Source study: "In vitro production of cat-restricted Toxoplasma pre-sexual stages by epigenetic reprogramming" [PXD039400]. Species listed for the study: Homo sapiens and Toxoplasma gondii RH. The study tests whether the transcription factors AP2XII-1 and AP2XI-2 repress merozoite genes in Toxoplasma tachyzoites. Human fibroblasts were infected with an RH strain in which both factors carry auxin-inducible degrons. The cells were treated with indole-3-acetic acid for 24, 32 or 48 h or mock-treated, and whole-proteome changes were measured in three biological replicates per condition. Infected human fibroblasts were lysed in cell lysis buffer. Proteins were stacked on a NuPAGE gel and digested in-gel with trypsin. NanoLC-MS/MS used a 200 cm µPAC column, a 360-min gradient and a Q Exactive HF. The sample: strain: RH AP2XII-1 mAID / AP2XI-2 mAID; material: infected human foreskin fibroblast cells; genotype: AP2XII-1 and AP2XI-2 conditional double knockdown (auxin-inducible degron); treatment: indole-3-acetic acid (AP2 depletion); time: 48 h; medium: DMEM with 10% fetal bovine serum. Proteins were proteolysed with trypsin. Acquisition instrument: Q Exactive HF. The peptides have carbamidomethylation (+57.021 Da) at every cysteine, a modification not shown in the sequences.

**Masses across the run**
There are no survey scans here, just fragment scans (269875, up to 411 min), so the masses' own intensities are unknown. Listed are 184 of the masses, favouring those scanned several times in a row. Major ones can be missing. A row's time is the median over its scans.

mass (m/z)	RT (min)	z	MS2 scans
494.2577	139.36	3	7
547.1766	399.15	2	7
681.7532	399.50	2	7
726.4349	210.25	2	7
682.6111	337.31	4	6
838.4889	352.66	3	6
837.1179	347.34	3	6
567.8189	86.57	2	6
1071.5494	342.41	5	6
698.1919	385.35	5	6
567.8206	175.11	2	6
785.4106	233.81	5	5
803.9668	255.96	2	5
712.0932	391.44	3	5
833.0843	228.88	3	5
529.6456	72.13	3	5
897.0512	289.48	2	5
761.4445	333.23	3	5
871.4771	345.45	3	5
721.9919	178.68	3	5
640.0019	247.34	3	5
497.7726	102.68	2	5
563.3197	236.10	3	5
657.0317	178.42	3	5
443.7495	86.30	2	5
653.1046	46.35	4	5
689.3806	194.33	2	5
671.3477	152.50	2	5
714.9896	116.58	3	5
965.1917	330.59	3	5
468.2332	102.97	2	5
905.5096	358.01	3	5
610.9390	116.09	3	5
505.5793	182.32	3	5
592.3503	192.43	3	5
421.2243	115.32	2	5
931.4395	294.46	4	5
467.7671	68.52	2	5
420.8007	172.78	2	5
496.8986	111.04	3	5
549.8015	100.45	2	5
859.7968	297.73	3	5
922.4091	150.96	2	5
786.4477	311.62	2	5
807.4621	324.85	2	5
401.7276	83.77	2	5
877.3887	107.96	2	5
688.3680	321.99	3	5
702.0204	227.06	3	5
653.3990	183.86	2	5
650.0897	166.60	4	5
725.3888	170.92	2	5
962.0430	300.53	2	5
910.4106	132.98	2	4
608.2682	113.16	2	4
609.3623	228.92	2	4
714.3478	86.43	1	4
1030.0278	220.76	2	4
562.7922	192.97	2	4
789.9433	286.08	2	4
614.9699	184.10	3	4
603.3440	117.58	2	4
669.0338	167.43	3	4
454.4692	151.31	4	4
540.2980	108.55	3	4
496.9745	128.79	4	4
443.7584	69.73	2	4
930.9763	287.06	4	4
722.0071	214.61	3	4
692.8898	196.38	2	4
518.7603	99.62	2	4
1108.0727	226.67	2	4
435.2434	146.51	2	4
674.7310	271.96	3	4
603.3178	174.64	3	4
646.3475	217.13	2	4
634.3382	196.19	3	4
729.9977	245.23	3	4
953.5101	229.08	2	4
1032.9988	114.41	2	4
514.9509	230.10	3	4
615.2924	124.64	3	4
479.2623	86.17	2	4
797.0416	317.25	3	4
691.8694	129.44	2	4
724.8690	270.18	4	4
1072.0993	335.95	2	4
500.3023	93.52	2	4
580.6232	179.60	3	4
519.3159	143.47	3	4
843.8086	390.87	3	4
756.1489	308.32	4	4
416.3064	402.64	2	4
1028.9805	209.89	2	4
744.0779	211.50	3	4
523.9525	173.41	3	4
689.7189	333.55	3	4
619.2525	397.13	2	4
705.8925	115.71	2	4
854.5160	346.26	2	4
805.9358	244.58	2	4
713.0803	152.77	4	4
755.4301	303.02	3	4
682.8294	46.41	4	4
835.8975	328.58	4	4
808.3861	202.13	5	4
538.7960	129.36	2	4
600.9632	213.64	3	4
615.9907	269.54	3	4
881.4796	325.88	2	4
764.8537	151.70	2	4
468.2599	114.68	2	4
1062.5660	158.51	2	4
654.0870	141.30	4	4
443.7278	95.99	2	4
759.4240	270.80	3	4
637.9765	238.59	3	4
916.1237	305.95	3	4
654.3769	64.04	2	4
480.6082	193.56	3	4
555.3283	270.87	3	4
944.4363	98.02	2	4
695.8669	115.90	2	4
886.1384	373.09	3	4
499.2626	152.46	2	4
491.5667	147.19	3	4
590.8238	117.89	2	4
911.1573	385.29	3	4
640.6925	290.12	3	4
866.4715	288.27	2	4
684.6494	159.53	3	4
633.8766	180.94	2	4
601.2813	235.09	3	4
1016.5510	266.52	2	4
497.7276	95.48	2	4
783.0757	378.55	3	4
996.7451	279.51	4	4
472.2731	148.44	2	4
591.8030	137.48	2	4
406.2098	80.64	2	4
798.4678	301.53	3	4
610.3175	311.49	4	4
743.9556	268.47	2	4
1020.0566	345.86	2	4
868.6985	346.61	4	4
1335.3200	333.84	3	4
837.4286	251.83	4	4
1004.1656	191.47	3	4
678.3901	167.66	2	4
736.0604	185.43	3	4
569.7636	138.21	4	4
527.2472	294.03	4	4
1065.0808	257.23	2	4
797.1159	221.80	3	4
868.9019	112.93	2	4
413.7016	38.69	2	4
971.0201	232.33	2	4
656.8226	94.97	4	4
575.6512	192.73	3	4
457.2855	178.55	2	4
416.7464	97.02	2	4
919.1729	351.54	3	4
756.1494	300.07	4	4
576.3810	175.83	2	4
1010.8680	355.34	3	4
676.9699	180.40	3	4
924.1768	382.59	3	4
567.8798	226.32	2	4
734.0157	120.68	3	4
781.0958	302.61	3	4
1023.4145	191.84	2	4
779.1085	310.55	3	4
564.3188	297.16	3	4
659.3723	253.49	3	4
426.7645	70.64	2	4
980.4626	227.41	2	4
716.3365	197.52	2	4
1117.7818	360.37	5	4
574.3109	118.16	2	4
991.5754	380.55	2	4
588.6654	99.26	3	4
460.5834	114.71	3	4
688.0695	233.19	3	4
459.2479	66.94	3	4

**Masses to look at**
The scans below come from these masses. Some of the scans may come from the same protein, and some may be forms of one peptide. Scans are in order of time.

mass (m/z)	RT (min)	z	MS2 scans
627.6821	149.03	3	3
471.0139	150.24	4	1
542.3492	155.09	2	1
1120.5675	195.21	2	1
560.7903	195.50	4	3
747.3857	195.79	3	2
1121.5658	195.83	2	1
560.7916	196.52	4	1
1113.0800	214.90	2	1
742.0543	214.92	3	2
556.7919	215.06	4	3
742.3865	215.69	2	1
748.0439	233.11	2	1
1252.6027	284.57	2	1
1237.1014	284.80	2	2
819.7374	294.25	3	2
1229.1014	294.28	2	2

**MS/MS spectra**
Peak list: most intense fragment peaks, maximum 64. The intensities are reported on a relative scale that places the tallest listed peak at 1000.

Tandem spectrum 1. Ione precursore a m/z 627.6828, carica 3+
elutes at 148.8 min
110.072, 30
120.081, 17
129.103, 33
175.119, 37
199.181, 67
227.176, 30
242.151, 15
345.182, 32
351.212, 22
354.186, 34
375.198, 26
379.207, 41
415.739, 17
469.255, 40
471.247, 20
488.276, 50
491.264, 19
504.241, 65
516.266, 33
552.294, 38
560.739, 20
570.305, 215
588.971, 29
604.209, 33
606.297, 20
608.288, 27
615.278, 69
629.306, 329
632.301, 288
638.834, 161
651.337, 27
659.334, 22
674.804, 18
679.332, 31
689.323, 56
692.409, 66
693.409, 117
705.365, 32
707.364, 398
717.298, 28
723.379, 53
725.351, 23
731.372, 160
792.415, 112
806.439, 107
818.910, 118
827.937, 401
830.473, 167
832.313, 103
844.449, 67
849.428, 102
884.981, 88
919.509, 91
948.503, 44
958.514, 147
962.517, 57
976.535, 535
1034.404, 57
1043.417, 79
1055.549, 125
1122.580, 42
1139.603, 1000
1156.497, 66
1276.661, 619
Identified fragments:
* 175.119 = y(1) +R
* 469.255 = y(3) +FF
* 570.305 = y(4) +T
* 707.364 = y(5) +H
* 354.186 = y(5)^2
* 806.439 = y(6) +V
* 919.509 = y(7) +L
* 976.535 = y(8) +G
* 1139.603 = y(9) +Y
* 1276.661 = y(10) +H
* 638.834 = y(10)^2
* 792.415 = y(13)^2 +GLH
* 827.937 = y(14)^2 +A
* 227.176 = b(2) +LL
* 962.517 = b(9)
* 552.294 = y(4)-H2O
* 345.182 = y(5)-H2O^2
* 1122.580 = y(9)-NH3
* 199.181 = a(2)
* 242.151 = internal-LAG
* 379.207 = internal-AGLH
* 110.072 = H immonium
* 120.081 = F immonium
Match: LLAGLHHYGLVHTFFR
Confidence in the match: 0.99
From: Rhoptry protein 8 (ROP8, A0A0B5KXC2, Toxoplasma gondii)

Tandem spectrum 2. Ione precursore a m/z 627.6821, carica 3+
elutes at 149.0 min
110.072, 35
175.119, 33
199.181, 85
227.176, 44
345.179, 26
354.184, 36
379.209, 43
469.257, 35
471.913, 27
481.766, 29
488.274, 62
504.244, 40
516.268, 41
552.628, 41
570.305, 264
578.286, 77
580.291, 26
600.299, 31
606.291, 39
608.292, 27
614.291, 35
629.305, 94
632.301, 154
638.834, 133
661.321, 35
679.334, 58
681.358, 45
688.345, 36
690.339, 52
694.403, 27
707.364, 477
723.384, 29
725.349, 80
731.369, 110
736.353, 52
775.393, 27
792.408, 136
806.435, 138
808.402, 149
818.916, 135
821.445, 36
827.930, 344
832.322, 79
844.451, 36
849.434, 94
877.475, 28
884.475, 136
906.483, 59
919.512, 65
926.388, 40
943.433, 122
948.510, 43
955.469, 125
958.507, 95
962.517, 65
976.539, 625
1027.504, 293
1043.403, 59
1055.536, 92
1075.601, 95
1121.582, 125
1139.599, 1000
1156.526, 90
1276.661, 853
The same precursor as scan 1 and at about the same time. Recurring here: scan 1's y(6), y(7), y(8), y(9), y(10), y(10)^2, y(13)^2 and y(14)^2.
Identified fragments:
* 175.119 = y(1) +R
* 469.257 = y(3) +FF
* 570.305 = y(4) +T
* 707.364 = y(5) +H
* 354.184 = y(5)^2
* 806.435 = y(6) +V
* 919.512 = y(7) +L
* 976.539 = y(8) +G
* 1139.599 = y(9) +Y
* 1276.661 = y(10) +H
* 638.834 = y(10)^2
* 792.408 = y(13)^2 +GLH
* 827.930 = y(14)^2 +A
* 884.475 = y(15)^2 +L
* 227.176 = b(2) +LL
* 962.517 = b(9)
* 481.766 = b(9)^2
* 1075.601 = b(10) +L
* 690.339 = y(5)-NH3
* 345.179 = y(5)-H2O^2
* 1121.582 = y(9)-H2O
* 199.181 = a(2)
* 379.209 = internal-AGLH
* 110.072 = H immonium
Match: LLAGLHHYGLVHTFFR
Confidence in the match: 0.99
From: Rhoptry protein 8 (ROP8, A0A0B5KXC2, Toxoplasma gondii)

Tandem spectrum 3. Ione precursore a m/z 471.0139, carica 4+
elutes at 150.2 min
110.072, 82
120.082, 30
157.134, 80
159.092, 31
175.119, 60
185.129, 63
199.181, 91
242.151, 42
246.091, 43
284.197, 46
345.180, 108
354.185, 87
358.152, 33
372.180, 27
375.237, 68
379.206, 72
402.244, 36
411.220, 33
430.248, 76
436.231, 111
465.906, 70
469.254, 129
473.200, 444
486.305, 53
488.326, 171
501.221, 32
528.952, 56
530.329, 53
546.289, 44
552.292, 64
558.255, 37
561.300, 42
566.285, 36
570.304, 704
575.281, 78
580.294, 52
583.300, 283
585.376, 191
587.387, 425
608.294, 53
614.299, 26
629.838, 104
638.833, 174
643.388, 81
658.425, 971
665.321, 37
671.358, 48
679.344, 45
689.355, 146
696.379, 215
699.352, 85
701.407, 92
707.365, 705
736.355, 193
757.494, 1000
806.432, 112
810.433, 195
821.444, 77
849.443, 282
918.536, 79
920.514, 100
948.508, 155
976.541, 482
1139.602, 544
Same neutral mass as scan 1, in a different charge state. The peaks in common include scan 1's y(3), y(4), y(5), y(5)^2, y(6), y(8), y(9) and y(10)^2.
Identified fragments:
* 175.119 = y(1) +R
* 469.254 = y(3) +FF
* 570.304 = y(4) +T
* 707.365 = y(5) +H
* 354.185 = y(5)^2
* 806.432 = y(6) +V
* 976.541 = y(8) +GL
* 1139.602 = y(9) +Y
* 638.833 = y(10)^2 +H
* 552.292 = y(14)^3
* 689.355 = y(5)-H2O
* 345.180 = y(5)-H2O^2
* 561.300 = y(9)-H2O^2
* 199.181 = a(2)
* 242.151 = internal-LAG
* 358.152 = internal-HYG
* 110.072 = H immonium
* 120.082 = F immonium
Match: LLAGLHHYGLVHTFFR
Confidence in the match: 0.99
From: Rhoptry protein 8 (ROP8, A0A0B5KXC2, Toxoplasma gondii)

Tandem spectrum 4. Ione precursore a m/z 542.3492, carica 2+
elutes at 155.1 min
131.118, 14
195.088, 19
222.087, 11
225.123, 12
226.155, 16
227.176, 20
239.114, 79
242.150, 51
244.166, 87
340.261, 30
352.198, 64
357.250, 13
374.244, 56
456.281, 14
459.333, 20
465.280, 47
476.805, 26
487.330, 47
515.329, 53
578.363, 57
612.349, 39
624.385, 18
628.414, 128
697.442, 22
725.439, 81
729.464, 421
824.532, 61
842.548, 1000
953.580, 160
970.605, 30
Identified fragments:
* 515.329 = y(4)
* 628.414 = y(5) +L
* 729.464 = y(6) +T
* 842.548 = y(7) +L
* 970.605 = y(8) +Q
* 242.150 = b(2) +LQ
* 456.281 = b(4) +LT
* 824.532 = y(7)-H2O
* 953.580 = y(8)-NH3
* 476.805 = y(8)-H2O^2
* 225.123 = b(2)-NH3
Match: LQLTLQVIR
Confidence in the match: 0.99
From: Rhoptry protein 8 (ROP8, A0A0B5KXC2, Toxoplasma gondii)
Further peaks fit a co-eluting peptide: THILLFLPK (2+), giving b(2) 239.114, y(2) 244.166, b(3) 352.198, y(3) 357.250, b(4) 465.280, b(5) 578.363, b(6) 725.439

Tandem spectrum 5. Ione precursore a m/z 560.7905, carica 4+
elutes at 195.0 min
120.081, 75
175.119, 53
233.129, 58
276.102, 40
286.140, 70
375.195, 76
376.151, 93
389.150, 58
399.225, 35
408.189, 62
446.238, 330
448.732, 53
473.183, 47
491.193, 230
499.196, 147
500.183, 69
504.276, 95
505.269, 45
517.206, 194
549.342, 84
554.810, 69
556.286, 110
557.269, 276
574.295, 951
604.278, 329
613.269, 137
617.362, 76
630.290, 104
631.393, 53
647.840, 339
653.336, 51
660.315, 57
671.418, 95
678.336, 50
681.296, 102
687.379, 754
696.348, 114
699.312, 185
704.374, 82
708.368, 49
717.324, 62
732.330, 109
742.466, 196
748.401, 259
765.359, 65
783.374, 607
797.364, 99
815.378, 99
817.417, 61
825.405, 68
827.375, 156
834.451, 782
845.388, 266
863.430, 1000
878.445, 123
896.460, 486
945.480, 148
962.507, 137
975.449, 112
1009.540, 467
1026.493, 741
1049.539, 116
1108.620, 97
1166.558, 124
Identified fragments:
* 696.348 = y(6)
* 783.374 = y(7) +S
* 896.460 = y(8) +L
* 448.732 = y(8)^2
* 1009.540 = y(9) +L
* 505.269 = y(9)^2
* 1108.620 = y(10) +V
* 554.810 = y(10)^2
* 647.840 = y(12)^2 +GE
* 704.374 = y(13)^2 +L
* 276.102 = b(2) +M(+15.99)Q
* 491.193 = b(4) +TN
* 604.278 = b(5) +L
* 732.330 = b(6) +Q
* 678.336 = y(6)-H2O
* 765.359 = y(7)-H2O
* 878.445 = y(8)-H2O
* 473.183 = b(4)-H2O
* 815.378 = b(7)-H2O
* 556.286 = precursor-H2O^4
* 286.140 = internal-GEV
* 399.225 = internal-LGEV
Match: M(+15.99)QTNLQTLGEVLLSHSSTHK
Confidence in the match: 0.99
From: Rhoptry protein 8 (ROP8, A0A0B5KXC2, Toxoplasma gondii)
Further peaks fit a co-eluting peptide: QMEQISQFLQAAER (3+), giving y(1) 175.119, b(3) 389.150, y(4) 446.238, b(4) 517.206, y(5) 574.295, b(5) 630.290, y(6) 687.379, b(6) 717.324, y(7) 834.451, b(7) 845.388, y(8) 962.507, y(9) 1049.539

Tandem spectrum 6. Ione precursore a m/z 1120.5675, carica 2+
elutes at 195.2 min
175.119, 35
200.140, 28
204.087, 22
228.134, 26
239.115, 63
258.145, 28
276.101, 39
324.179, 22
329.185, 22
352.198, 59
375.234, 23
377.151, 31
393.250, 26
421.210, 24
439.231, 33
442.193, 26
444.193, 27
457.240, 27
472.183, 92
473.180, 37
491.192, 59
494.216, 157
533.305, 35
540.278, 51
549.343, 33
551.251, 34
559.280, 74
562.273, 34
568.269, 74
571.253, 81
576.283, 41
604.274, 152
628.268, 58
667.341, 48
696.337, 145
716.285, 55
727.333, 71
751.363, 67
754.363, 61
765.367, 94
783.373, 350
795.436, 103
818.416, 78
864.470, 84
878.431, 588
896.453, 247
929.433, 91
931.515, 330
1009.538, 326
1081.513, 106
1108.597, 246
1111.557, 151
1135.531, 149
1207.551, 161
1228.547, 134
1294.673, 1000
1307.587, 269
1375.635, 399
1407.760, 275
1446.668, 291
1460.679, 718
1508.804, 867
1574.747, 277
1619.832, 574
The same neutral mass as scan 5, in a different charge state and at about the same time. Recurring here: that scan's b(2), b(4), b(5), y(6), y(7), y(8), y(9) and y(10).
Identified fragments:
* 559.280 = y(5)
* 696.337 = y(6) +H
* 783.373 = y(7) +S
* 896.453 = y(8) +L
* 1009.538 = y(9) +L
* 1108.597 = y(10) +V
* 1294.673 = y(12) +GE
* 1407.760 = y(13) +L
* 1508.804 = y(14) +T
* 276.101 = b(2) +M(+15.99)Q
* 377.151 = b(3) +T
* 491.192 = b(4) +N
* 604.274 = b(5) +L
* 765.367 = y(7)-H2O
* 1619.832 = y(15)-NH3
* 473.180 = b(4)-H2O
* 540.278 = b(5)-CH4SO
* 929.433 = b(8)-NH3
* 576.283 = a(5)
* 1111.557 = precursor-H2O^2
* 200.140 = internal-NL-CO
* 228.134 = internal-NL
* 239.115 = internal-TH
* 457.240 = internal-QTNL
Match: M(+15.99)QTNLQTLGEVLLSHSSTHK
Confidence in the match: 0.90
From: Rhoptry protein 8 (ROP8, A0A0B5KXC2, Toxoplasma gondii)

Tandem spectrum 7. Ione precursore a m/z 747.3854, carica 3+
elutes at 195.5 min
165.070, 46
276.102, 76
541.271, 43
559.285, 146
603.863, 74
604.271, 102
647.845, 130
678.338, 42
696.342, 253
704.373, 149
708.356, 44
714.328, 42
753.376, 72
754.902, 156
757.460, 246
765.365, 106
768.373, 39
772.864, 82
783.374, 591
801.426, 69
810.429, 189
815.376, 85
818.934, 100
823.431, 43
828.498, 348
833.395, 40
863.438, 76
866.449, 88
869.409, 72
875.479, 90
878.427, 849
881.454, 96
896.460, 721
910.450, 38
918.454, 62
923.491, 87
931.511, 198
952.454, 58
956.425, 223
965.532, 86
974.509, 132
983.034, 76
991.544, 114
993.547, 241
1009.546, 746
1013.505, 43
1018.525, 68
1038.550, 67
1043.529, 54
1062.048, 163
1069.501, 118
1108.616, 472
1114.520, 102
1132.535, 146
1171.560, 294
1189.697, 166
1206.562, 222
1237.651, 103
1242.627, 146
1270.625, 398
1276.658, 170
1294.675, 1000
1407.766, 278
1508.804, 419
The same neutral mass as scan 5, in a different charge state. The peaks in common include that scan's b(5), y(6), y(7), y(8), y(9), y(10), y(12)^2 and y(13)^2.
Identified fragments:
* 559.285 = y(5)
* 696.342 = y(6) +H
* 783.374 = y(7) +S
* 896.460 = y(8) +L
* 1009.546 = y(9) +L
* 1108.616 = y(10) +V
* 1237.651 = y(11) +E
* 1294.675 = y(12) +G
* 647.845 = y(12)^2
* 1407.766 = y(13) +L
* 704.373 = y(13)^2
* 1508.804 = y(14) +T
* 754.902 = y(14)^2
* 818.934 = y(15)^2 +Q
* 875.479 = y(16)^2 +L
* 983.034 = y(18)^2 +TN
* 276.102 = b(2) +M(+15.99)Q
* 604.271 = b(5) +TNL
* 833.395 = b(7) +QT
* 1132.535 = b(10) +LGE
* 541.271 = y(5)-H2O
* 678.338 = y(6)-H2O
* 765.365 = y(7)-H2O
* 991.544 = y(9)-H2O
* 1276.658 = y(12)-H2O
* 810.429 = y(15)-NH3^2
* 923.491 = y(17)-H2O^2
* 974.509 = y(18)-NH3^2
* 1038.550 = y(19)-NH3^2
* 714.328 = b(6)-H2O
* 815.376 = b(7)-H2O
* 1114.520 = b(10)-H2O
Match: M(+15.99)QTNLQTLGEVLLSHSSTHK
Confidence in the match: 0.99
From: Rhoptry protein 8 (ROP8, A0A0B5KXC2, Toxoplasma gondii)

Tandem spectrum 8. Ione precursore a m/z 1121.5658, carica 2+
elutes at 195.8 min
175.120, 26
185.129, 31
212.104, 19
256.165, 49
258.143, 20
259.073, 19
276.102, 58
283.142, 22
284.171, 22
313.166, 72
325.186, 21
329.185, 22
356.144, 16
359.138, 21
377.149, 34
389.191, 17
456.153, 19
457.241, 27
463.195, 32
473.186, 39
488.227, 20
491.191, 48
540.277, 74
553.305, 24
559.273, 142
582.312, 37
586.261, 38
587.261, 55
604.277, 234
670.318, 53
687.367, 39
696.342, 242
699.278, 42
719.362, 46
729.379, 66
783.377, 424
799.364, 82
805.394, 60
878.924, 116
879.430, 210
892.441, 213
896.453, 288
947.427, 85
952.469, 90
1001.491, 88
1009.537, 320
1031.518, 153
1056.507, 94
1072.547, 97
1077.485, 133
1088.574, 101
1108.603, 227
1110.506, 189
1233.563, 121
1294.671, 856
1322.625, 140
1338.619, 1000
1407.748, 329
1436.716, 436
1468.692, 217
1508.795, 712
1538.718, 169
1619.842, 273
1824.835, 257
Identified fragments:
* 284.171 = y(2) +HK
* 559.273 = y(5) +SST
* 696.342 = y(6) +H
* 783.377 = y(7) +S
* 896.453 = y(8) +L
* 1009.537 = y(9) +L
* 1108.603 = y(10) +V
* 1294.671 = y(12) +GE
* 1407.748 = y(13) +L
* 1508.795 = y(14) +T
* 276.102 = b(2) +M(+15.99)Q
* 377.149 = b(3) +T
* 879.430 = y(8)-NH3
* 1619.842 = y(15)-NH3
* 212.104 = b(2)-CH4SO
* 259.073 = b(2)-NH3
* 359.138 = b(3)-H2O
Match: M(+15.99)QTDLQTLGEVLLSHSSTHK via the M+1 peak
Confidence in the match: 0.95
From: Rhoptry protein 8 (ROP8, A0A0B5KXC2, Toxoplasma gondii) (or a close relative)

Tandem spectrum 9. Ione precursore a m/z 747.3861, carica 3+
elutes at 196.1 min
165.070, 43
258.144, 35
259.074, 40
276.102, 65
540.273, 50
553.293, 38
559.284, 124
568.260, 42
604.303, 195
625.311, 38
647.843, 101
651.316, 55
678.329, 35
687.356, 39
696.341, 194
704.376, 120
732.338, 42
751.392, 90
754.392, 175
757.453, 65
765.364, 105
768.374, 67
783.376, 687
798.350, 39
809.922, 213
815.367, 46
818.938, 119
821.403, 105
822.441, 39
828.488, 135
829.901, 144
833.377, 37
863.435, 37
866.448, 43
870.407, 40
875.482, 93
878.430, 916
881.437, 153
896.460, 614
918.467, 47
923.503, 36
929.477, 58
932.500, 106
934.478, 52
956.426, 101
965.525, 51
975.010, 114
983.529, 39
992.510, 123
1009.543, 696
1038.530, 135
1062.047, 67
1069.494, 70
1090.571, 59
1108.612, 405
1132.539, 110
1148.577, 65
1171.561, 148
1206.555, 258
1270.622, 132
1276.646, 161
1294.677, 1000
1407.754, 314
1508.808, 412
Same precursor as scan 7. The peaks in common include scan 7's y(10), y(12), y(12)^2, y(13), y(13)^2, y(14), y(15)^2 and y(16)^2.
Identified fragments:
* 559.284 = y(5)
* 696.341 = y(6) +H
* 783.376 = y(7) +S
* 896.460 = y(8) +L
* 1009.543 = y(9) +L
* 1108.612 = y(10) +V
* 1294.677 = y(12) +GE
* 647.843 = y(12)^2
* 1407.754 = y(13) +L
* 704.376 = y(13)^2
* 1508.808 = y(14) +T
* 818.938 = y(15)^2 +Q
* 875.482 = y(16)^2 +L
* 932.500 = y(17)^2 +N
* 276.102 = b(2) +M(+15.99)Q
* 732.338 = b(6)
* 833.377 = b(7) +T
* 1132.539 = b(10) +LGE
* 678.329 = y(6)-H2O
* 765.364 = y(7)-H2O
* 992.510 = y(9)-NH3
* 923.503 = y(17)-H2O^2
* 259.074 = b(2)-NH3
* 815.367 = b(7)-H2O
Match: M(+15.99)QTNLQTLGEVLLSHSSTHK
Confidence in the match: 0.99
From: Rhoptry protein 8 (ROP8, A0A0B5KXC2, Toxoplasma gondii)
Further peaks fit a co-eluting peptide: TVGLLPPQNIHISDEWYTR (3+), giving b(3) 258.144, y(4) 625.311, y(8) 1069.494, y(9) 1206.555

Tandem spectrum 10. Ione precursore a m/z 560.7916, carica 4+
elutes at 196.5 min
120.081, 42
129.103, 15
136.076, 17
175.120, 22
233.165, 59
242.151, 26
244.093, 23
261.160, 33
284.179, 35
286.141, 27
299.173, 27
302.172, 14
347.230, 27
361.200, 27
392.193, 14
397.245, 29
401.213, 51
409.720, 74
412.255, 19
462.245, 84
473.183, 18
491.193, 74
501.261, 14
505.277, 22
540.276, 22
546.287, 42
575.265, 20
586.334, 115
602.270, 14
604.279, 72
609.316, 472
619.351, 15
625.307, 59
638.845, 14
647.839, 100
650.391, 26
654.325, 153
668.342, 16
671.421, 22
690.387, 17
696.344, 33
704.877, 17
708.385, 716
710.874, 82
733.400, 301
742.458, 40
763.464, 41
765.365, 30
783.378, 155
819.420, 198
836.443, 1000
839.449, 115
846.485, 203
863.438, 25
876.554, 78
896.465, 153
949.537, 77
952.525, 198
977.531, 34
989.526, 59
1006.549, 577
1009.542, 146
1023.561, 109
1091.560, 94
Same neutral mass as scan 9, in a different charge state and at about the same time. The peaks in common include that scan's y(6), y(7), y(8), y(9) and y(12)^2.
Identified fragments:
* 696.344 = y(6)
* 783.378 = y(7) +S
* 392.193 = y(7)^2
* 896.465 = y(8) +L
* 1009.542 = y(9) +L
* 505.277 = y(9)^2
* 647.839 = y(12)^2 +GEV
* 546.287 = y(15)^3 +QTL
* 491.193 = b(4)
* 604.279 = b(5) +L
* 129.103 = y(1)-H2O
* 765.365 = y(7)-H2O
* 638.845 = y(12)-H2O^2
* 473.183 = b(4)-H2O
* 540.276 = b(5)-CH4SO
* 668.342 = b(6)-CH4SO
Match: M(+15.99)QTNLQTLGEVLLSHSSTHK
Confidence in the match: 0.90
From: Rhoptry protein 8 (ROP8, A0A0B5KXC2, Toxoplasma gondii)
Further peaks fit a co-eluting peptide: FLISENMLFGKPER (3+), giving y(1) 175.120, b(2) 261.160, y(3) 401.213, y(5) 586.334, y(6) 733.400, y(7) 846.485, y(8) 977.531

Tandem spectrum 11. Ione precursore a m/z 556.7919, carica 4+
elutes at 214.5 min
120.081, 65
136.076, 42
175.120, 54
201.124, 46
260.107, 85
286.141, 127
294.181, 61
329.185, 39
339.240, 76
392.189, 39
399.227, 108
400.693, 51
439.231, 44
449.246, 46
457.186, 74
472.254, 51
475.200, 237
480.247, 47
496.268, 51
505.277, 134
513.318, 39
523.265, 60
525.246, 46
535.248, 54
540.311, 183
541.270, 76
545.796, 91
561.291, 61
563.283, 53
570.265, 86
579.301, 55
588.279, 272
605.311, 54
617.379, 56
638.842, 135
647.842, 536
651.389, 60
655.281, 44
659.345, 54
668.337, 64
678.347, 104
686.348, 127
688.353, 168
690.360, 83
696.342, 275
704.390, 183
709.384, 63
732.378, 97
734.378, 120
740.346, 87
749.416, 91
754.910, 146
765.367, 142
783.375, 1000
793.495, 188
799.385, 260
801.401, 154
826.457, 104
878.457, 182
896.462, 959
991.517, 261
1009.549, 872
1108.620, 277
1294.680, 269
Against scan 6, this peptide measures about 15.98 Da lighter. Recurring here: scan 6's y(6), y(7), y(8), y(9), y(10) and y(12). Moved by the same mass: scan 6's b(4) to 475.200, b(5) to 588.279.
Identified fragments:
* 472.254 = y(4)
* 696.342 = y(6) +HS
* 783.375 = y(7) +S
* 392.189 = y(7)^2
* 896.462 = y(8) +L
* 1009.549 = y(9) +L
* 505.277 = y(9)^2
* 1108.620 = y(10) +V
* 1294.680 = y(12) +GE
* 647.842 = y(12)^2
* 704.390 = y(13)^2 +L
* 754.910 = y(14)^2 +T
* 260.107 = b(2) +MQ
* 475.200 = b(4) +TN
* 588.279 = b(5) +L
* 541.270 = y(5)-H2O
* 765.367 = y(7)-H2O
* 878.457 = y(8)-H2O
* 496.268 = y(9)-H2O^2
* 638.842 = y(12)-H2O^2
* 457.186 = b(4)-H2O
* 799.385 = b(7)-H2O
* 201.124 = internal-LS
* 286.141 = internal-GEV
* 329.185 = internal-TNL
* 399.227 = internal-LGEV
Match: MQTNLQTLGEVLLSHSSTHK
Confidence in the match: 0.99
From: Rhoptry protein 8 (ROP8, A0A0B5KXC2, Toxoplasma gondii)

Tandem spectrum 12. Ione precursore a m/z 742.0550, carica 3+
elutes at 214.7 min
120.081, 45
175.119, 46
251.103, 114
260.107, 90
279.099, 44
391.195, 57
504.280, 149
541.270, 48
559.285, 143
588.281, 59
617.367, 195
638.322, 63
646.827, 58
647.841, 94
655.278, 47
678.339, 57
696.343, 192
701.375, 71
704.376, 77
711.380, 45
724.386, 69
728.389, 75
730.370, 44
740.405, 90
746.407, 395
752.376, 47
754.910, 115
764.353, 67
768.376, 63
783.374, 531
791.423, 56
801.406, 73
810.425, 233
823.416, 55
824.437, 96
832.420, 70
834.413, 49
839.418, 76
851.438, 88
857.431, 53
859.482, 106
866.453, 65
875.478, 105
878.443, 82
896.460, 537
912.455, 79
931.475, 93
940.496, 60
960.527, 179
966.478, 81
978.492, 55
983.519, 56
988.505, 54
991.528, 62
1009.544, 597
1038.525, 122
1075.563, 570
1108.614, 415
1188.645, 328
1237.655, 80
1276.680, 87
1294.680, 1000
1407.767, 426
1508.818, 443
Same neutral mass as scan 11, at another charge and at about the same time. The peaks in common include scan 11's y(7), y(8), y(9), y(10), y(12), y(12)^2, y(13)^2 and y(14)^2.
Identified fragments:
* 559.285 = y(5)
* 696.343 = y(6) +H
* 783.374 = y(7) +S
* 896.460 = y(8) +L
* 1009.544 = y(9) +L
* 1108.614 = y(10) +V
* 1237.655 = y(11) +E
* 1294.680 = y(12) +G
* 647.841 = y(12)^2
* 1407.767 = y(13) +L
* 704.376 = y(13)^2
* 1508.818 = y(14) +T
* 754.910 = y(14)^2
* 875.478 = y(16)^2 +LQ
* 260.107 = b(2) +MQ
* 588.281 = b(5) +TNL
* 541.270 = y(5)-H2O
* 678.339 = y(6)-H2O
* 878.443 = y(8)-H2O
* 991.528 = y(9)-H2O
* 1276.680 = y(12)-H2O
* 810.425 = y(15)-NH3^2
* 912.455 = b(8)-H2O
* 824.437 = b(15)-H2O^2
Match: MQTNLQTLGEVLLSHSSTHK
Confidence in the match: 0.99
From: Rhoptry protein 8 (ROP8, A0A0B5KXC2, Toxoplasma gondii)
Further peaks fit a co-eluting peptide: DYFEEYGKIDTIEIITDR (3+), giving y(1) 175.119, b(2) 279.099, y(3) 391.195, y(4) 504.280, y(5) 617.367, y(6) 746.407, y(9) 1075.563, y(10) 1188.645

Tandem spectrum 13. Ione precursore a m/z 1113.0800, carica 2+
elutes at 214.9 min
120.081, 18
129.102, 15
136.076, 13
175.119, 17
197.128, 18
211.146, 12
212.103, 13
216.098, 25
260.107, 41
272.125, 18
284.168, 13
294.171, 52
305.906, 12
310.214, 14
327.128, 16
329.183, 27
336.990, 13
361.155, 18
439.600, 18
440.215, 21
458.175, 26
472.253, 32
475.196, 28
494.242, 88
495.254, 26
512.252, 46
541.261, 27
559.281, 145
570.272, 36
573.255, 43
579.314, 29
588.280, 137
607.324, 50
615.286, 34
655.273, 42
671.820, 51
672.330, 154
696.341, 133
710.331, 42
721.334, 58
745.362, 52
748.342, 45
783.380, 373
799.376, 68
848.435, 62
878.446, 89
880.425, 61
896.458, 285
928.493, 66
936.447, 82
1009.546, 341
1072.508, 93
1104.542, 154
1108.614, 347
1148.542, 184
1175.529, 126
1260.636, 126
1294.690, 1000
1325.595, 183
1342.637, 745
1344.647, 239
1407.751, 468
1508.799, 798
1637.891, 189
Identified fragments:
* 284.168 = y(2) +HK
* 472.253 = y(4) +ST
* 559.281 = y(5) +S
* 696.341 = y(6) +H
* 783.380 = y(7) +S
* 896.458 = y(8) +L
* 1009.546 = y(9) +L
* 1108.614 = y(10) +V
* 1294.690 = y(12) +GE
* 1407.751 = y(13) +L
* 1508.799 = y(14) +T
* 260.107 = b(2) +MQ
* 361.155 = b(3) +T
* 475.196 = b(4) +N
* 588.280 = b(5) +L
* 129.102 = y(1)-H2O
* 878.446 = y(8)-H2O
* 458.175 = b(4)-NH3
* 570.272 = b(5)-H2O
* 799.376 = b(7)-H2O
* 216.098 = internal-TN
* 329.183 = internal-TNL
Match: MQTNLQTLGEVLLSHSSTHK via the M+1 peak
Confidence in the match: 0.99
From: Rhoptry protein 8 (ROP8, A0A0B5KXC2, Toxoplasma gondii)

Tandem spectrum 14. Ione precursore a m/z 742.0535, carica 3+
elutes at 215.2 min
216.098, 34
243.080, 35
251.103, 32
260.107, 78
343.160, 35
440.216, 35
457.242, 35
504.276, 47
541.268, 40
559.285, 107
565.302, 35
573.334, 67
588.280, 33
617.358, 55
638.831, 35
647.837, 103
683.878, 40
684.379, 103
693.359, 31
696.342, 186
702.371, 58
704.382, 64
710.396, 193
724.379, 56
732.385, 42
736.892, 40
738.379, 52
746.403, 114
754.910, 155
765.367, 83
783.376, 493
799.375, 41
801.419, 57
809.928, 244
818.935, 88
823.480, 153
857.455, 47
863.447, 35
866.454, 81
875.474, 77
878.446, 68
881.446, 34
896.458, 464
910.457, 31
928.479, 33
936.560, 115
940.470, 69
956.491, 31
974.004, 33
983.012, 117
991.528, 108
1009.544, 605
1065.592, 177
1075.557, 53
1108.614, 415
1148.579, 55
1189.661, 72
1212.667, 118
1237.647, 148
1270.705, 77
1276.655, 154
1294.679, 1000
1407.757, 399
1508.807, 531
Same neutral mass as scan 11, in a different charge state. The peaks in common include scan 11's y(7), y(8), y(9), y(10), y(12), y(12)^2, y(13)^2 and y(14)^2.
Identified fragments:
* 559.285 = y(5)
* 696.342 = y(6) +H
* 783.376 = y(7) +S
* 896.458 = y(8) +L
* 1009.544 = y(9) +L
* 1108.614 = y(10) +V
* 1237.647 = y(11) +E
* 1294.679 = y(12) +G
* 647.837 = y(12)^2
* 1407.757 = y(13) +L
* 704.382 = y(13)^2
* 1508.807 = y(14) +T
* 754.910 = y(14)^2
* 818.935 = y(15)^2 +Q
* 875.474 = y(16)^2 +L
* 983.012 = y(18)^2 +TN
* 260.107 = b(2) +MQ
* 588.280 = b(5) +TNL
* 541.268 = y(5)-H2O
* 765.367 = y(7)-H2O
* 878.446 = y(8)-H2O
* 440.216 = y(8)-NH3^2
* 991.528 = y(9)-H2O
* 1276.655 = y(12)-H2O
* 638.831 = y(12)-H2O^2
* 746.403 = y(14)-NH3^2
* 809.928 = y(15)-H2O^2
* 974.004 = y(18)-H2O^2
* 243.080 = b(2)-NH3
* 799.375 = b(7)-H2O
* 216.098 = internal-TN
* 457.242 = internal-QTNL
Match: MQTNLQTLGEVLLSHSSTHK
Confidence in the match: 0.99
From: Rhoptry protein 8 (ROP8, A0A0B5KXC2, Toxoplasma gondii)

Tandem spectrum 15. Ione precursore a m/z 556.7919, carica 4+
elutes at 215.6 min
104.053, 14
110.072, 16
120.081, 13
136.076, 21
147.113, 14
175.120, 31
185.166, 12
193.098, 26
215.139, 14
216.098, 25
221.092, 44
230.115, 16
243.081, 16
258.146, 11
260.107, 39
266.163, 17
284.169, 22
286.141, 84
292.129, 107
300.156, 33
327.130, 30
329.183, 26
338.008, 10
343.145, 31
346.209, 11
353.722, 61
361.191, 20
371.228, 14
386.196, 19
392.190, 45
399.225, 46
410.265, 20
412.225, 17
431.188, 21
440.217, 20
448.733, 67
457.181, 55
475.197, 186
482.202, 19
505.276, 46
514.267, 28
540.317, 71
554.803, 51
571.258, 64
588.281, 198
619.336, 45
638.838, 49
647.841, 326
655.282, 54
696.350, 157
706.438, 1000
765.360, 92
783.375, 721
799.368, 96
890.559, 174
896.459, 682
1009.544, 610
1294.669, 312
Same precursor as scan 11. Recurring here: scan 11's y(6), y(7), y(7)^2, y(8), y(9), y(9)^2, y(12) and y(12)^2.
Identified fragments:
* 147.113 = y(1) +K
* 284.169 = y(2) +H
* 696.350 = y(6)
* 783.375 = y(7) +S
* 392.190 = y(7)^2
* 896.459 = y(8) +L
* 448.733 = y(8)^2
* 1009.544 = y(9) +L
* 505.276 = y(9)^2
* 554.803 = y(10)^2 +V
* 619.336 = y(11)^2 +E
* 1294.669 = y(12) +G
* 647.841 = y(12)^2
* 260.107 = b(2) +MQ
* 475.197 = b(4) +TN
* 588.281 = b(5) +L
* 266.163 = y(2)-H2O
* 765.360 = y(7)-H2O
* 440.217 = y(8)-NH3^2
* 638.838 = y(12)-H2O^2
* 243.081 = b(2)-NH3
* 343.145 = b(3)-H2O
* 457.181 = b(4)-H2O
* 571.258 = b(5)-NH3
* 215.139 = internal-TL
* 216.098 = internal-TN
* 230.115 = internal-QT
* 286.141 = internal-GEV
* 300.156 = internal-LGE
* 329.183 = internal-TNL
* 399.225 = internal-LGEV
* 104.053 = M immonium
* 110.072 = H immonium
Match: MQTNLQTLGEVLLSHSSTHK
Confidence in the match: 0.99
From: Rhoptry protein 8 (ROP8, A0A0B5KXC2, Toxoplasma gondii)

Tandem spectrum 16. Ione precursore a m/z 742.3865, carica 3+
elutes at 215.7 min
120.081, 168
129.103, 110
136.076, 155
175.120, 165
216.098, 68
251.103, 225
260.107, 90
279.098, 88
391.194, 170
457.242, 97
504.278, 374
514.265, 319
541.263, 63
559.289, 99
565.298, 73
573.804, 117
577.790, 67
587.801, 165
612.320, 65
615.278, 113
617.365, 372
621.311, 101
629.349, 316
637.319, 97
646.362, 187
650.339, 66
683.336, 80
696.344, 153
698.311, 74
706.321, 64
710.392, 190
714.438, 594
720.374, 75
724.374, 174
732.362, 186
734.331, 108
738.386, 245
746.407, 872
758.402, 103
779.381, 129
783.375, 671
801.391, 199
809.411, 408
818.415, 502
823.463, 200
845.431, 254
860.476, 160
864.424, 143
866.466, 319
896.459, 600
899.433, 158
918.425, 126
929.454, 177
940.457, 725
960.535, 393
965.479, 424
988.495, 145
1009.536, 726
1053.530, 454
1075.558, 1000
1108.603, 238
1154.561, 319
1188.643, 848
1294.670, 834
Identified fragments:
* 559.289 = y(5)
* 696.344 = y(6) +H
* 783.375 = y(7) +S
* 896.459 = y(8) +L
* 1009.536 = y(9) +L
* 1108.603 = y(10) +V
* 1294.670 = y(12) +GE
* 260.107 = b(2) +MQ
* 988.495 = b(9)
* 129.103 = y(1)-H2O
* 541.263 = y(5)-H2O
* 746.407 = y(14)-NH3^2
* 866.466 = y(16)-H2O^2
Match: MQTDLQTLGEVLLSHSSTHK
Confidence in the match: 0.50
Next best: MQTNLQTLGEVLLSHSSTHK via the M+1 peak (confidence 0.35)
The evidence is split between these peptides.
From: Rhoptry protein 8 (ROP8, A0A0B5KXC2, Toxoplasma gondii) (or a close relative), if the peptide is right

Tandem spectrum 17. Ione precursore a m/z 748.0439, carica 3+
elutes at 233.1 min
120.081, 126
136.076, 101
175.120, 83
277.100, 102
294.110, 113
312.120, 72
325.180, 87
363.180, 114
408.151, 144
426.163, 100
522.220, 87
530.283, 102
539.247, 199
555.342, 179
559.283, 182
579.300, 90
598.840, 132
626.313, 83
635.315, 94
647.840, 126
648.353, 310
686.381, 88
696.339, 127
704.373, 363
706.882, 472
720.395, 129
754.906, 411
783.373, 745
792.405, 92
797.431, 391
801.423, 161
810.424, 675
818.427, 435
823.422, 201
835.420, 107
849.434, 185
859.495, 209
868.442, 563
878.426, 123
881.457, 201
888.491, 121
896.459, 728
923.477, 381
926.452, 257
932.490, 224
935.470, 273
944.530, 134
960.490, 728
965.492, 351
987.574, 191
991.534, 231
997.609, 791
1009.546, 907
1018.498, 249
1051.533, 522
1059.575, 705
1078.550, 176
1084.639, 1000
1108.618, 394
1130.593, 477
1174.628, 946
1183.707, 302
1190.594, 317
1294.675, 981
Identified fragments:
* 559.283 = y(5)
* 696.339 = y(6) +H
* 783.373 = y(7) +S
* 896.459 = y(8) +L
* 1009.546 = y(9) +L
* 1108.618 = y(10) +V
* 1294.675 = y(12) +GE
* 647.840 = y(12)^2
* 754.906 = y(14)^2 +TL
* 991.534 = y(9)-H2O
* 810.424 = y(15)-NH3^2
Match: M(+15.99)QTDLQTLGEVLLSHSSTHK via the M+1 peak
Confidence in the match: 0.60
Next best: M(+15.99)Q(+0.98)TDLQTLGEVLLSHSSTHK (confidence 0.15); M(+15.99)QTDLQ(+0.98)TLGEVLLSHSSTHK (confidence 0.10)
Deamidation and a 13C precursor both add about 1 Da.
From: Rhoptry protein 8 (ROP8, A0A0B5KXC2, Toxoplasma gondii) (or a close relative)

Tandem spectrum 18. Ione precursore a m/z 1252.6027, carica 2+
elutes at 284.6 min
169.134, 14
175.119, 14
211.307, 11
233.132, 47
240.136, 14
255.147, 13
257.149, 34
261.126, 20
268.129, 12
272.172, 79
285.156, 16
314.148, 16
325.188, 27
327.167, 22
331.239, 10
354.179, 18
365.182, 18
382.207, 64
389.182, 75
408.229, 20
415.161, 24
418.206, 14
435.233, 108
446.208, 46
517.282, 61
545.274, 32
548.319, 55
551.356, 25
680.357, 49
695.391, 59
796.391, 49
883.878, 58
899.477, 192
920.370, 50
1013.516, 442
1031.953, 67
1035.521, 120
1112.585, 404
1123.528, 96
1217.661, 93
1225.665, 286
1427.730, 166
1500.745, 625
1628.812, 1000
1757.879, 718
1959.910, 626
Identified fragments:
* 175.119 = y(1) +R
* 272.172 = y(2) +P
* 435.233 = y(3) +Y
* 548.319 = y(4) +L
* 695.391 = y(5) +F
* 899.477 = y(7) +GF
* 1013.516 = y(8) +N
* 1112.585 = y(9) +V
* 1225.665 = y(10) +I
* 1500.745 = y(12) +GW(+31.99)
* 1628.812 = y(14) +GA
* 1757.879 = y(15) +E
* 1959.910 = y(17) +SD
* 261.126 = b(2) +M(+15.99)I
* 389.182 = b(3) +Q
* 446.208 = b(4) +G
* 545.274 = b(5) +V
* 255.147 = y(2)-NH3
* 418.206 = y(3)-NH3
* 325.188 = b(3)-CH4SO
* 382.207 = b(4)-CH4SO
* 233.132 = a(2)
* 517.282 = a(5)
* 285.156 = internal-QGV
* 408.229 = internal-FFL
Match: M(+15.99)IQGVSDEGAGW(+31.99)IVNGFFLYPR
Confidence in the match: 0.90
From: Rhoptry protein 8 (ROP8, A0A0B5KXC2, Toxoplasma gondii)

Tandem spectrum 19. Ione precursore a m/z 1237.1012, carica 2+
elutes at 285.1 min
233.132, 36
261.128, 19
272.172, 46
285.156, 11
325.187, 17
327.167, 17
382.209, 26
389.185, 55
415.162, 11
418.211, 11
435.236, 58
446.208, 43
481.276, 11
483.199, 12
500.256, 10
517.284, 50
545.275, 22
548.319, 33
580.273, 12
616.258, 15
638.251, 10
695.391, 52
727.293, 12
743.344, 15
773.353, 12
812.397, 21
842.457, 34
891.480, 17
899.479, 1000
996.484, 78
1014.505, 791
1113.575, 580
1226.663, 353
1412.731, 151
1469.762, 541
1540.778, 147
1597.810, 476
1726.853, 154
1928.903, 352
Compared with scan 18, this peptide measures about 31.00 Da lighter. Shared peaks include scan 18's b(3), b(4), b(5), y(2), y(3), y(4), y(5) and y(7). Moved by the same mass: that scan's y(12) to 1469.762, y(14) to 1597.810, y(15) to 1726.853, y(17) to 1928.903.
Identified fragments:
* 272.172 = y(2) +PR
* 435.236 = y(3) +Y
* 548.319 = y(4) +L
* 695.391 = y(5) +F
* 842.457 = y(6) +F
* 899.479 = y(7) +G
* 1014.505 = y(8) +N(+0.98)
* 1113.575 = y(9) +V
* 1226.663 = y(10) +I
* 1412.731 = y(11) +W
* 1469.762 = y(12) +G
* 1540.778 = y(13) +A
* 1597.810 = y(14) +G
* 1726.853 = y(15) +E
* 1928.903 = y(17) +SD
* 261.128 = b(2) +M(+15.99)I
* 389.185 = b(3) +Q
* 446.208 = b(4) +G
* 545.275 = b(5) +V
* 418.211 = y(3)-NH3
* 325.187 = b(3)-CH4SO
* 382.209 = b(4)-CH4SO
* 481.276 = b(5)-CH4SO
* 233.132 = a(2)
* 517.284 = a(5)
* 285.156 = internal-QGV
Match: M(+15.99)IQGVSDEGAGWIVN(+0.98)GFFLYPR
Confidence in the match: 0.99
From: Rhoptry protein 8 (ROP8, A0A0B5KXC2, Toxoplasma gondii)

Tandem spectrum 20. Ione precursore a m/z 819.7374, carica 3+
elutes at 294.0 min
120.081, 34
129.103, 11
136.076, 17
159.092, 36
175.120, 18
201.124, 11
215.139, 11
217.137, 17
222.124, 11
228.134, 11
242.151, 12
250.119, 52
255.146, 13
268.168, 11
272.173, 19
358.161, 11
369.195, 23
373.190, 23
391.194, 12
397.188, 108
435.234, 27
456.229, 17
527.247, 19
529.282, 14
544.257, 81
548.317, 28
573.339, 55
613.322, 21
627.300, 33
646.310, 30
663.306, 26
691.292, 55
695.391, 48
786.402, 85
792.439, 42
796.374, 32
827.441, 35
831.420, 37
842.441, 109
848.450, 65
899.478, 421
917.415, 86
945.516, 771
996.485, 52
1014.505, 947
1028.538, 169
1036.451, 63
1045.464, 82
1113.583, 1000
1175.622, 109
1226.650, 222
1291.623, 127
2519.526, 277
Relative to scan 19, the neutral mass is about 16.00 Da lighter. The peaks in common include scan 19's y(3), y(4), y(5), y(6), y(7), y(8), y(9) and y(10). Shifted by that mass: scan 19's b(3) to 373.190, b(5) to 529.282.
Identified fragments:
* 175.120 = y(1) +R
* 272.173 = y(2) +P
* 435.234 = y(3) +Y
* 548.317 = y(4) +L
* 695.391 = y(5) +F
* 842.441 = y(6) +F
* 899.478 = y(7) +G
* 1014.505 = y(8) +N(+0.98)
* 1113.583 = y(9) +V
* 1226.650 = y(10) +I
* 373.190 = b(3) +MIQ
* 529.282 = b(5) +GV
* 917.415 = b(9)
* 1045.464 = b(11) +AG
* 255.146 = y(2)-NH3
* 217.137 = a(2)
* 242.151 = internal-IQ
* 120.081 = F immonium
* 136.076 = Y immonium
* 159.092 = W immonium
Match: MIQGVSDEGAGWIVN(+0.98)GFFLYPR
Confidence in the match: 0.99
From: Rhoptry protein 8 (ROP8, A0A0B5KXC2, Toxoplasma gondii)

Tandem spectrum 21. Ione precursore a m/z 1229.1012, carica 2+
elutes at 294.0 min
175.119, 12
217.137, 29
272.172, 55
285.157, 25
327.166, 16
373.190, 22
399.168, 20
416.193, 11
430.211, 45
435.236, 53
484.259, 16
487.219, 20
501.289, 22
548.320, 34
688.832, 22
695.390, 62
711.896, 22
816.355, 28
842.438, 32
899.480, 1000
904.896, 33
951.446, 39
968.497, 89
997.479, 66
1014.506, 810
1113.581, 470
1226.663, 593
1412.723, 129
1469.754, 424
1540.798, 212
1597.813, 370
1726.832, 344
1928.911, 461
Same neutral mass as scan 20, in a different charge state and at about the same time. Shared peaks include that scan's y(2), y(3), y(4), y(5), y(7), y(8), y(9) and y(10).
Identified fragments:
* 175.119 = y(1) +R
* 272.172 = y(2) +P
* 435.236 = y(3) +Y
* 548.320 = y(4) +L
* 695.390 = y(5) +F
* 899.480 = y(7) +GF
* 1014.506 = y(8) +N(+0.98)
* 1113.581 = y(9) +V
* 1226.663 = y(10) +I
* 1412.723 = y(11) +W
* 1469.754 = y(12) +G
* 1540.798 = y(13) +A
* 1597.813 = y(14) +G
* 1928.911 = y(17) +SDE
* 373.190 = b(3) +MIQ
* 430.211 = b(4) +G
* 997.479 = y(8)-NH3
* 217.137 = a(2)
* 285.157 = internal-QGV
Match: MIQGVSDEGAGWIVN(+0.98)GFFLYPR
Confidence in the match: 0.99
From: Rhoptry protein 8 (ROP8, A0A0B5KXC2, Toxoplasma gondii)

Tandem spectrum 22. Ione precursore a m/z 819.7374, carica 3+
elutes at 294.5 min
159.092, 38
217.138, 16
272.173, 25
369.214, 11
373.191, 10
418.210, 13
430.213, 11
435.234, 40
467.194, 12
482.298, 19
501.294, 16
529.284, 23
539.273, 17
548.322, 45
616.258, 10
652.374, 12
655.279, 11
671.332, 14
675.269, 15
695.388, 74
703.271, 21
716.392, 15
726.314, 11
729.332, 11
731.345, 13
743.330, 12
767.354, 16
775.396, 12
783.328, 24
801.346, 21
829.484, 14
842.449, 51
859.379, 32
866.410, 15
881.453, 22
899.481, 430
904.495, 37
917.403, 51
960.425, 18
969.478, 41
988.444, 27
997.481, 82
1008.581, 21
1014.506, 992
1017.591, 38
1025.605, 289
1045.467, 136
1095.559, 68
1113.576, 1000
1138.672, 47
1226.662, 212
The same precursor as scan 20. Recurring here: scan 20's y(3), y(4), y(5), y(6), y(7), y(8), y(9) and y(10).
Identified fragments:
* 272.173 = y(2) +PR
* 435.234 = y(3) +Y
* 548.322 = y(4) +L
* 695.388 = y(5) +F
* 842.449 = y(6) +F
* 899.481 = y(7) +G
* 1014.506 = y(8) +N(+0.98)
* 1113.576 = y(9) +V
* 1226.662 = y(10) +I
* 373.191 = b(3) +MIQ
* 430.213 = b(4) +G
* 529.284 = b(5) +V
* 731.345 = b(7) +SD
* 917.403 = b(9) +EG
* 988.444 = b(10) +A
* 1045.467 = b(11) +G
* 418.210 = y(3)-NH3
* 997.481 = y(8)-NH3
* 217.138 = a(2)
* 467.194 = internal-N(+0.98)GFF
* 159.092 = W immonium
Match: MIQGVSDEGAGWIVN(+0.98)GFFLYPR
Confidence in the match: 0.99
From: Rhoptry protein 8 (ROP8, A0A0B5KXC2, Toxoplasma gondii)

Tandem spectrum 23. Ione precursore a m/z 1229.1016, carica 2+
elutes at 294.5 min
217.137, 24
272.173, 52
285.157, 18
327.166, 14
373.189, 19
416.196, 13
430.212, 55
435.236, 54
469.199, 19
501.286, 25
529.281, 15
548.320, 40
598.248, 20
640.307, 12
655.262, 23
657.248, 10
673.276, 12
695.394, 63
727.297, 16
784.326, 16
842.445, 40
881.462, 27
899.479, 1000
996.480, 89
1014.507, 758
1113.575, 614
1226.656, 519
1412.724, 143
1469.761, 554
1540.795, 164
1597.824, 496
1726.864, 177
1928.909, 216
The same precursor as scan 21. The peaks in common include that scan's y(7), y(8), y(9), y(10), y(12), y(13), y(14) and y(17).
Identified fragments:
* 272.173 = y(2) +PR
* 435.236 = y(3) +Y
* 548.320 = y(4) +L
* 695.394 = y(5) +F
* 899.479 = y(7) +GF
* 1014.507 = y(8) +N(+0.98)
* 1113.575 = y(9) +V
* 1226.656 = y(10) +I
* 1469.761 = y(12) +GW
* 1540.795 = y(13) +A
* 1597.824 = y(14) +G
* 1726.864 = y(15) +E
* 1928.909 = y(17) +SD
* 373.189 = b(3) +MIQ
* 430.212 = b(4) +G
* 529.281 = b(5) +V
* 217.137 = a(2)
* 501.286 = a(5)
* 285.157 = internal-QGV
Match: MIQGVSDEGAGWIVN(+0.98)GFFLYPR
Confidence in the match: 0.99
From: Rhoptry protein 8 (ROP8, A0A0B5KXC2, Toxoplasma gondii)

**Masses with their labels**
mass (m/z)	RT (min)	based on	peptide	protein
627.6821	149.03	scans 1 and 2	LLAGLHHYGLVHTFFR	ROP8
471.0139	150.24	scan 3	LLAGLHHYGLVHTFFR	ROP8
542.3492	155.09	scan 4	LQLTLQVIR	ROP8
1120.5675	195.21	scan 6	M(+15.99)QTNLQTLGEVLLSHSSTHK	ROP8
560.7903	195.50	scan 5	M(+15.99)QTNLQTLGEVLLSHSSTHK	ROP8
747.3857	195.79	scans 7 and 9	M(+15.99)QTNLQTLGEVLLSHSSTHK	ROP8
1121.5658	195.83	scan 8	M(+15.99)QTDLQTLGEVLLSHSSTHK via the M+1 peak	ROP8 (or a close relative)
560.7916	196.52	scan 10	M(+15.99)QTNLQTLGEVLLSHSSTHK	ROP8
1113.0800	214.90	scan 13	MQTNLQTLGEVLLSHSSTHK via the M+1 peak	ROP8
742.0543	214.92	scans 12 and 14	MQTNLQTLGEVLLSHSSTHK	ROP8
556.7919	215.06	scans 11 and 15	MQTNLQTLGEVLLSHSSTHK	ROP8
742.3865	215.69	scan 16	MQTDLQTLGEVLLSHSSTHK (uncertain)	ROP8 (or a close relative), if the peptide is right
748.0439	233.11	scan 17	M(+15.99)QTDLQTLGEVLLSHSSTHK via the M+1 peak (uncertain)	ROP8 (or a close relative)
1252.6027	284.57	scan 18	M(+15.99)IQGVSDEGAGW(+31.99)IVNGFFLYPR	ROP8
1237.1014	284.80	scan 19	M(+15.99)IQGVSDEGAGWIVN(+0.98)GFFLYPR	ROP8
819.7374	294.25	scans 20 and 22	MIQGVSDEGAGWIVN(+0.98)GFFLYPR	ROP8
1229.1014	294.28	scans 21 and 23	MIQGVSDEGAGWIVN(+0.98)GFFLYPR	ROP8

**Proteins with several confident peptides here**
- Scans 1, 2, 3, 4, 5, 6, 7, 8, 9, 10, 11, 12, 13, 14, 15, 17, 18, 19, 20, 21, 22 and 23: 5 peptides of Rhoptry protein 8 (ROP8, A0A0B5KXC2, Toxoplasma gondii). These scans cover residues 351-392 and 400-424 of its 575 residues. 1 of the peptides could also come from a close relative. Scan 16 may belong here too.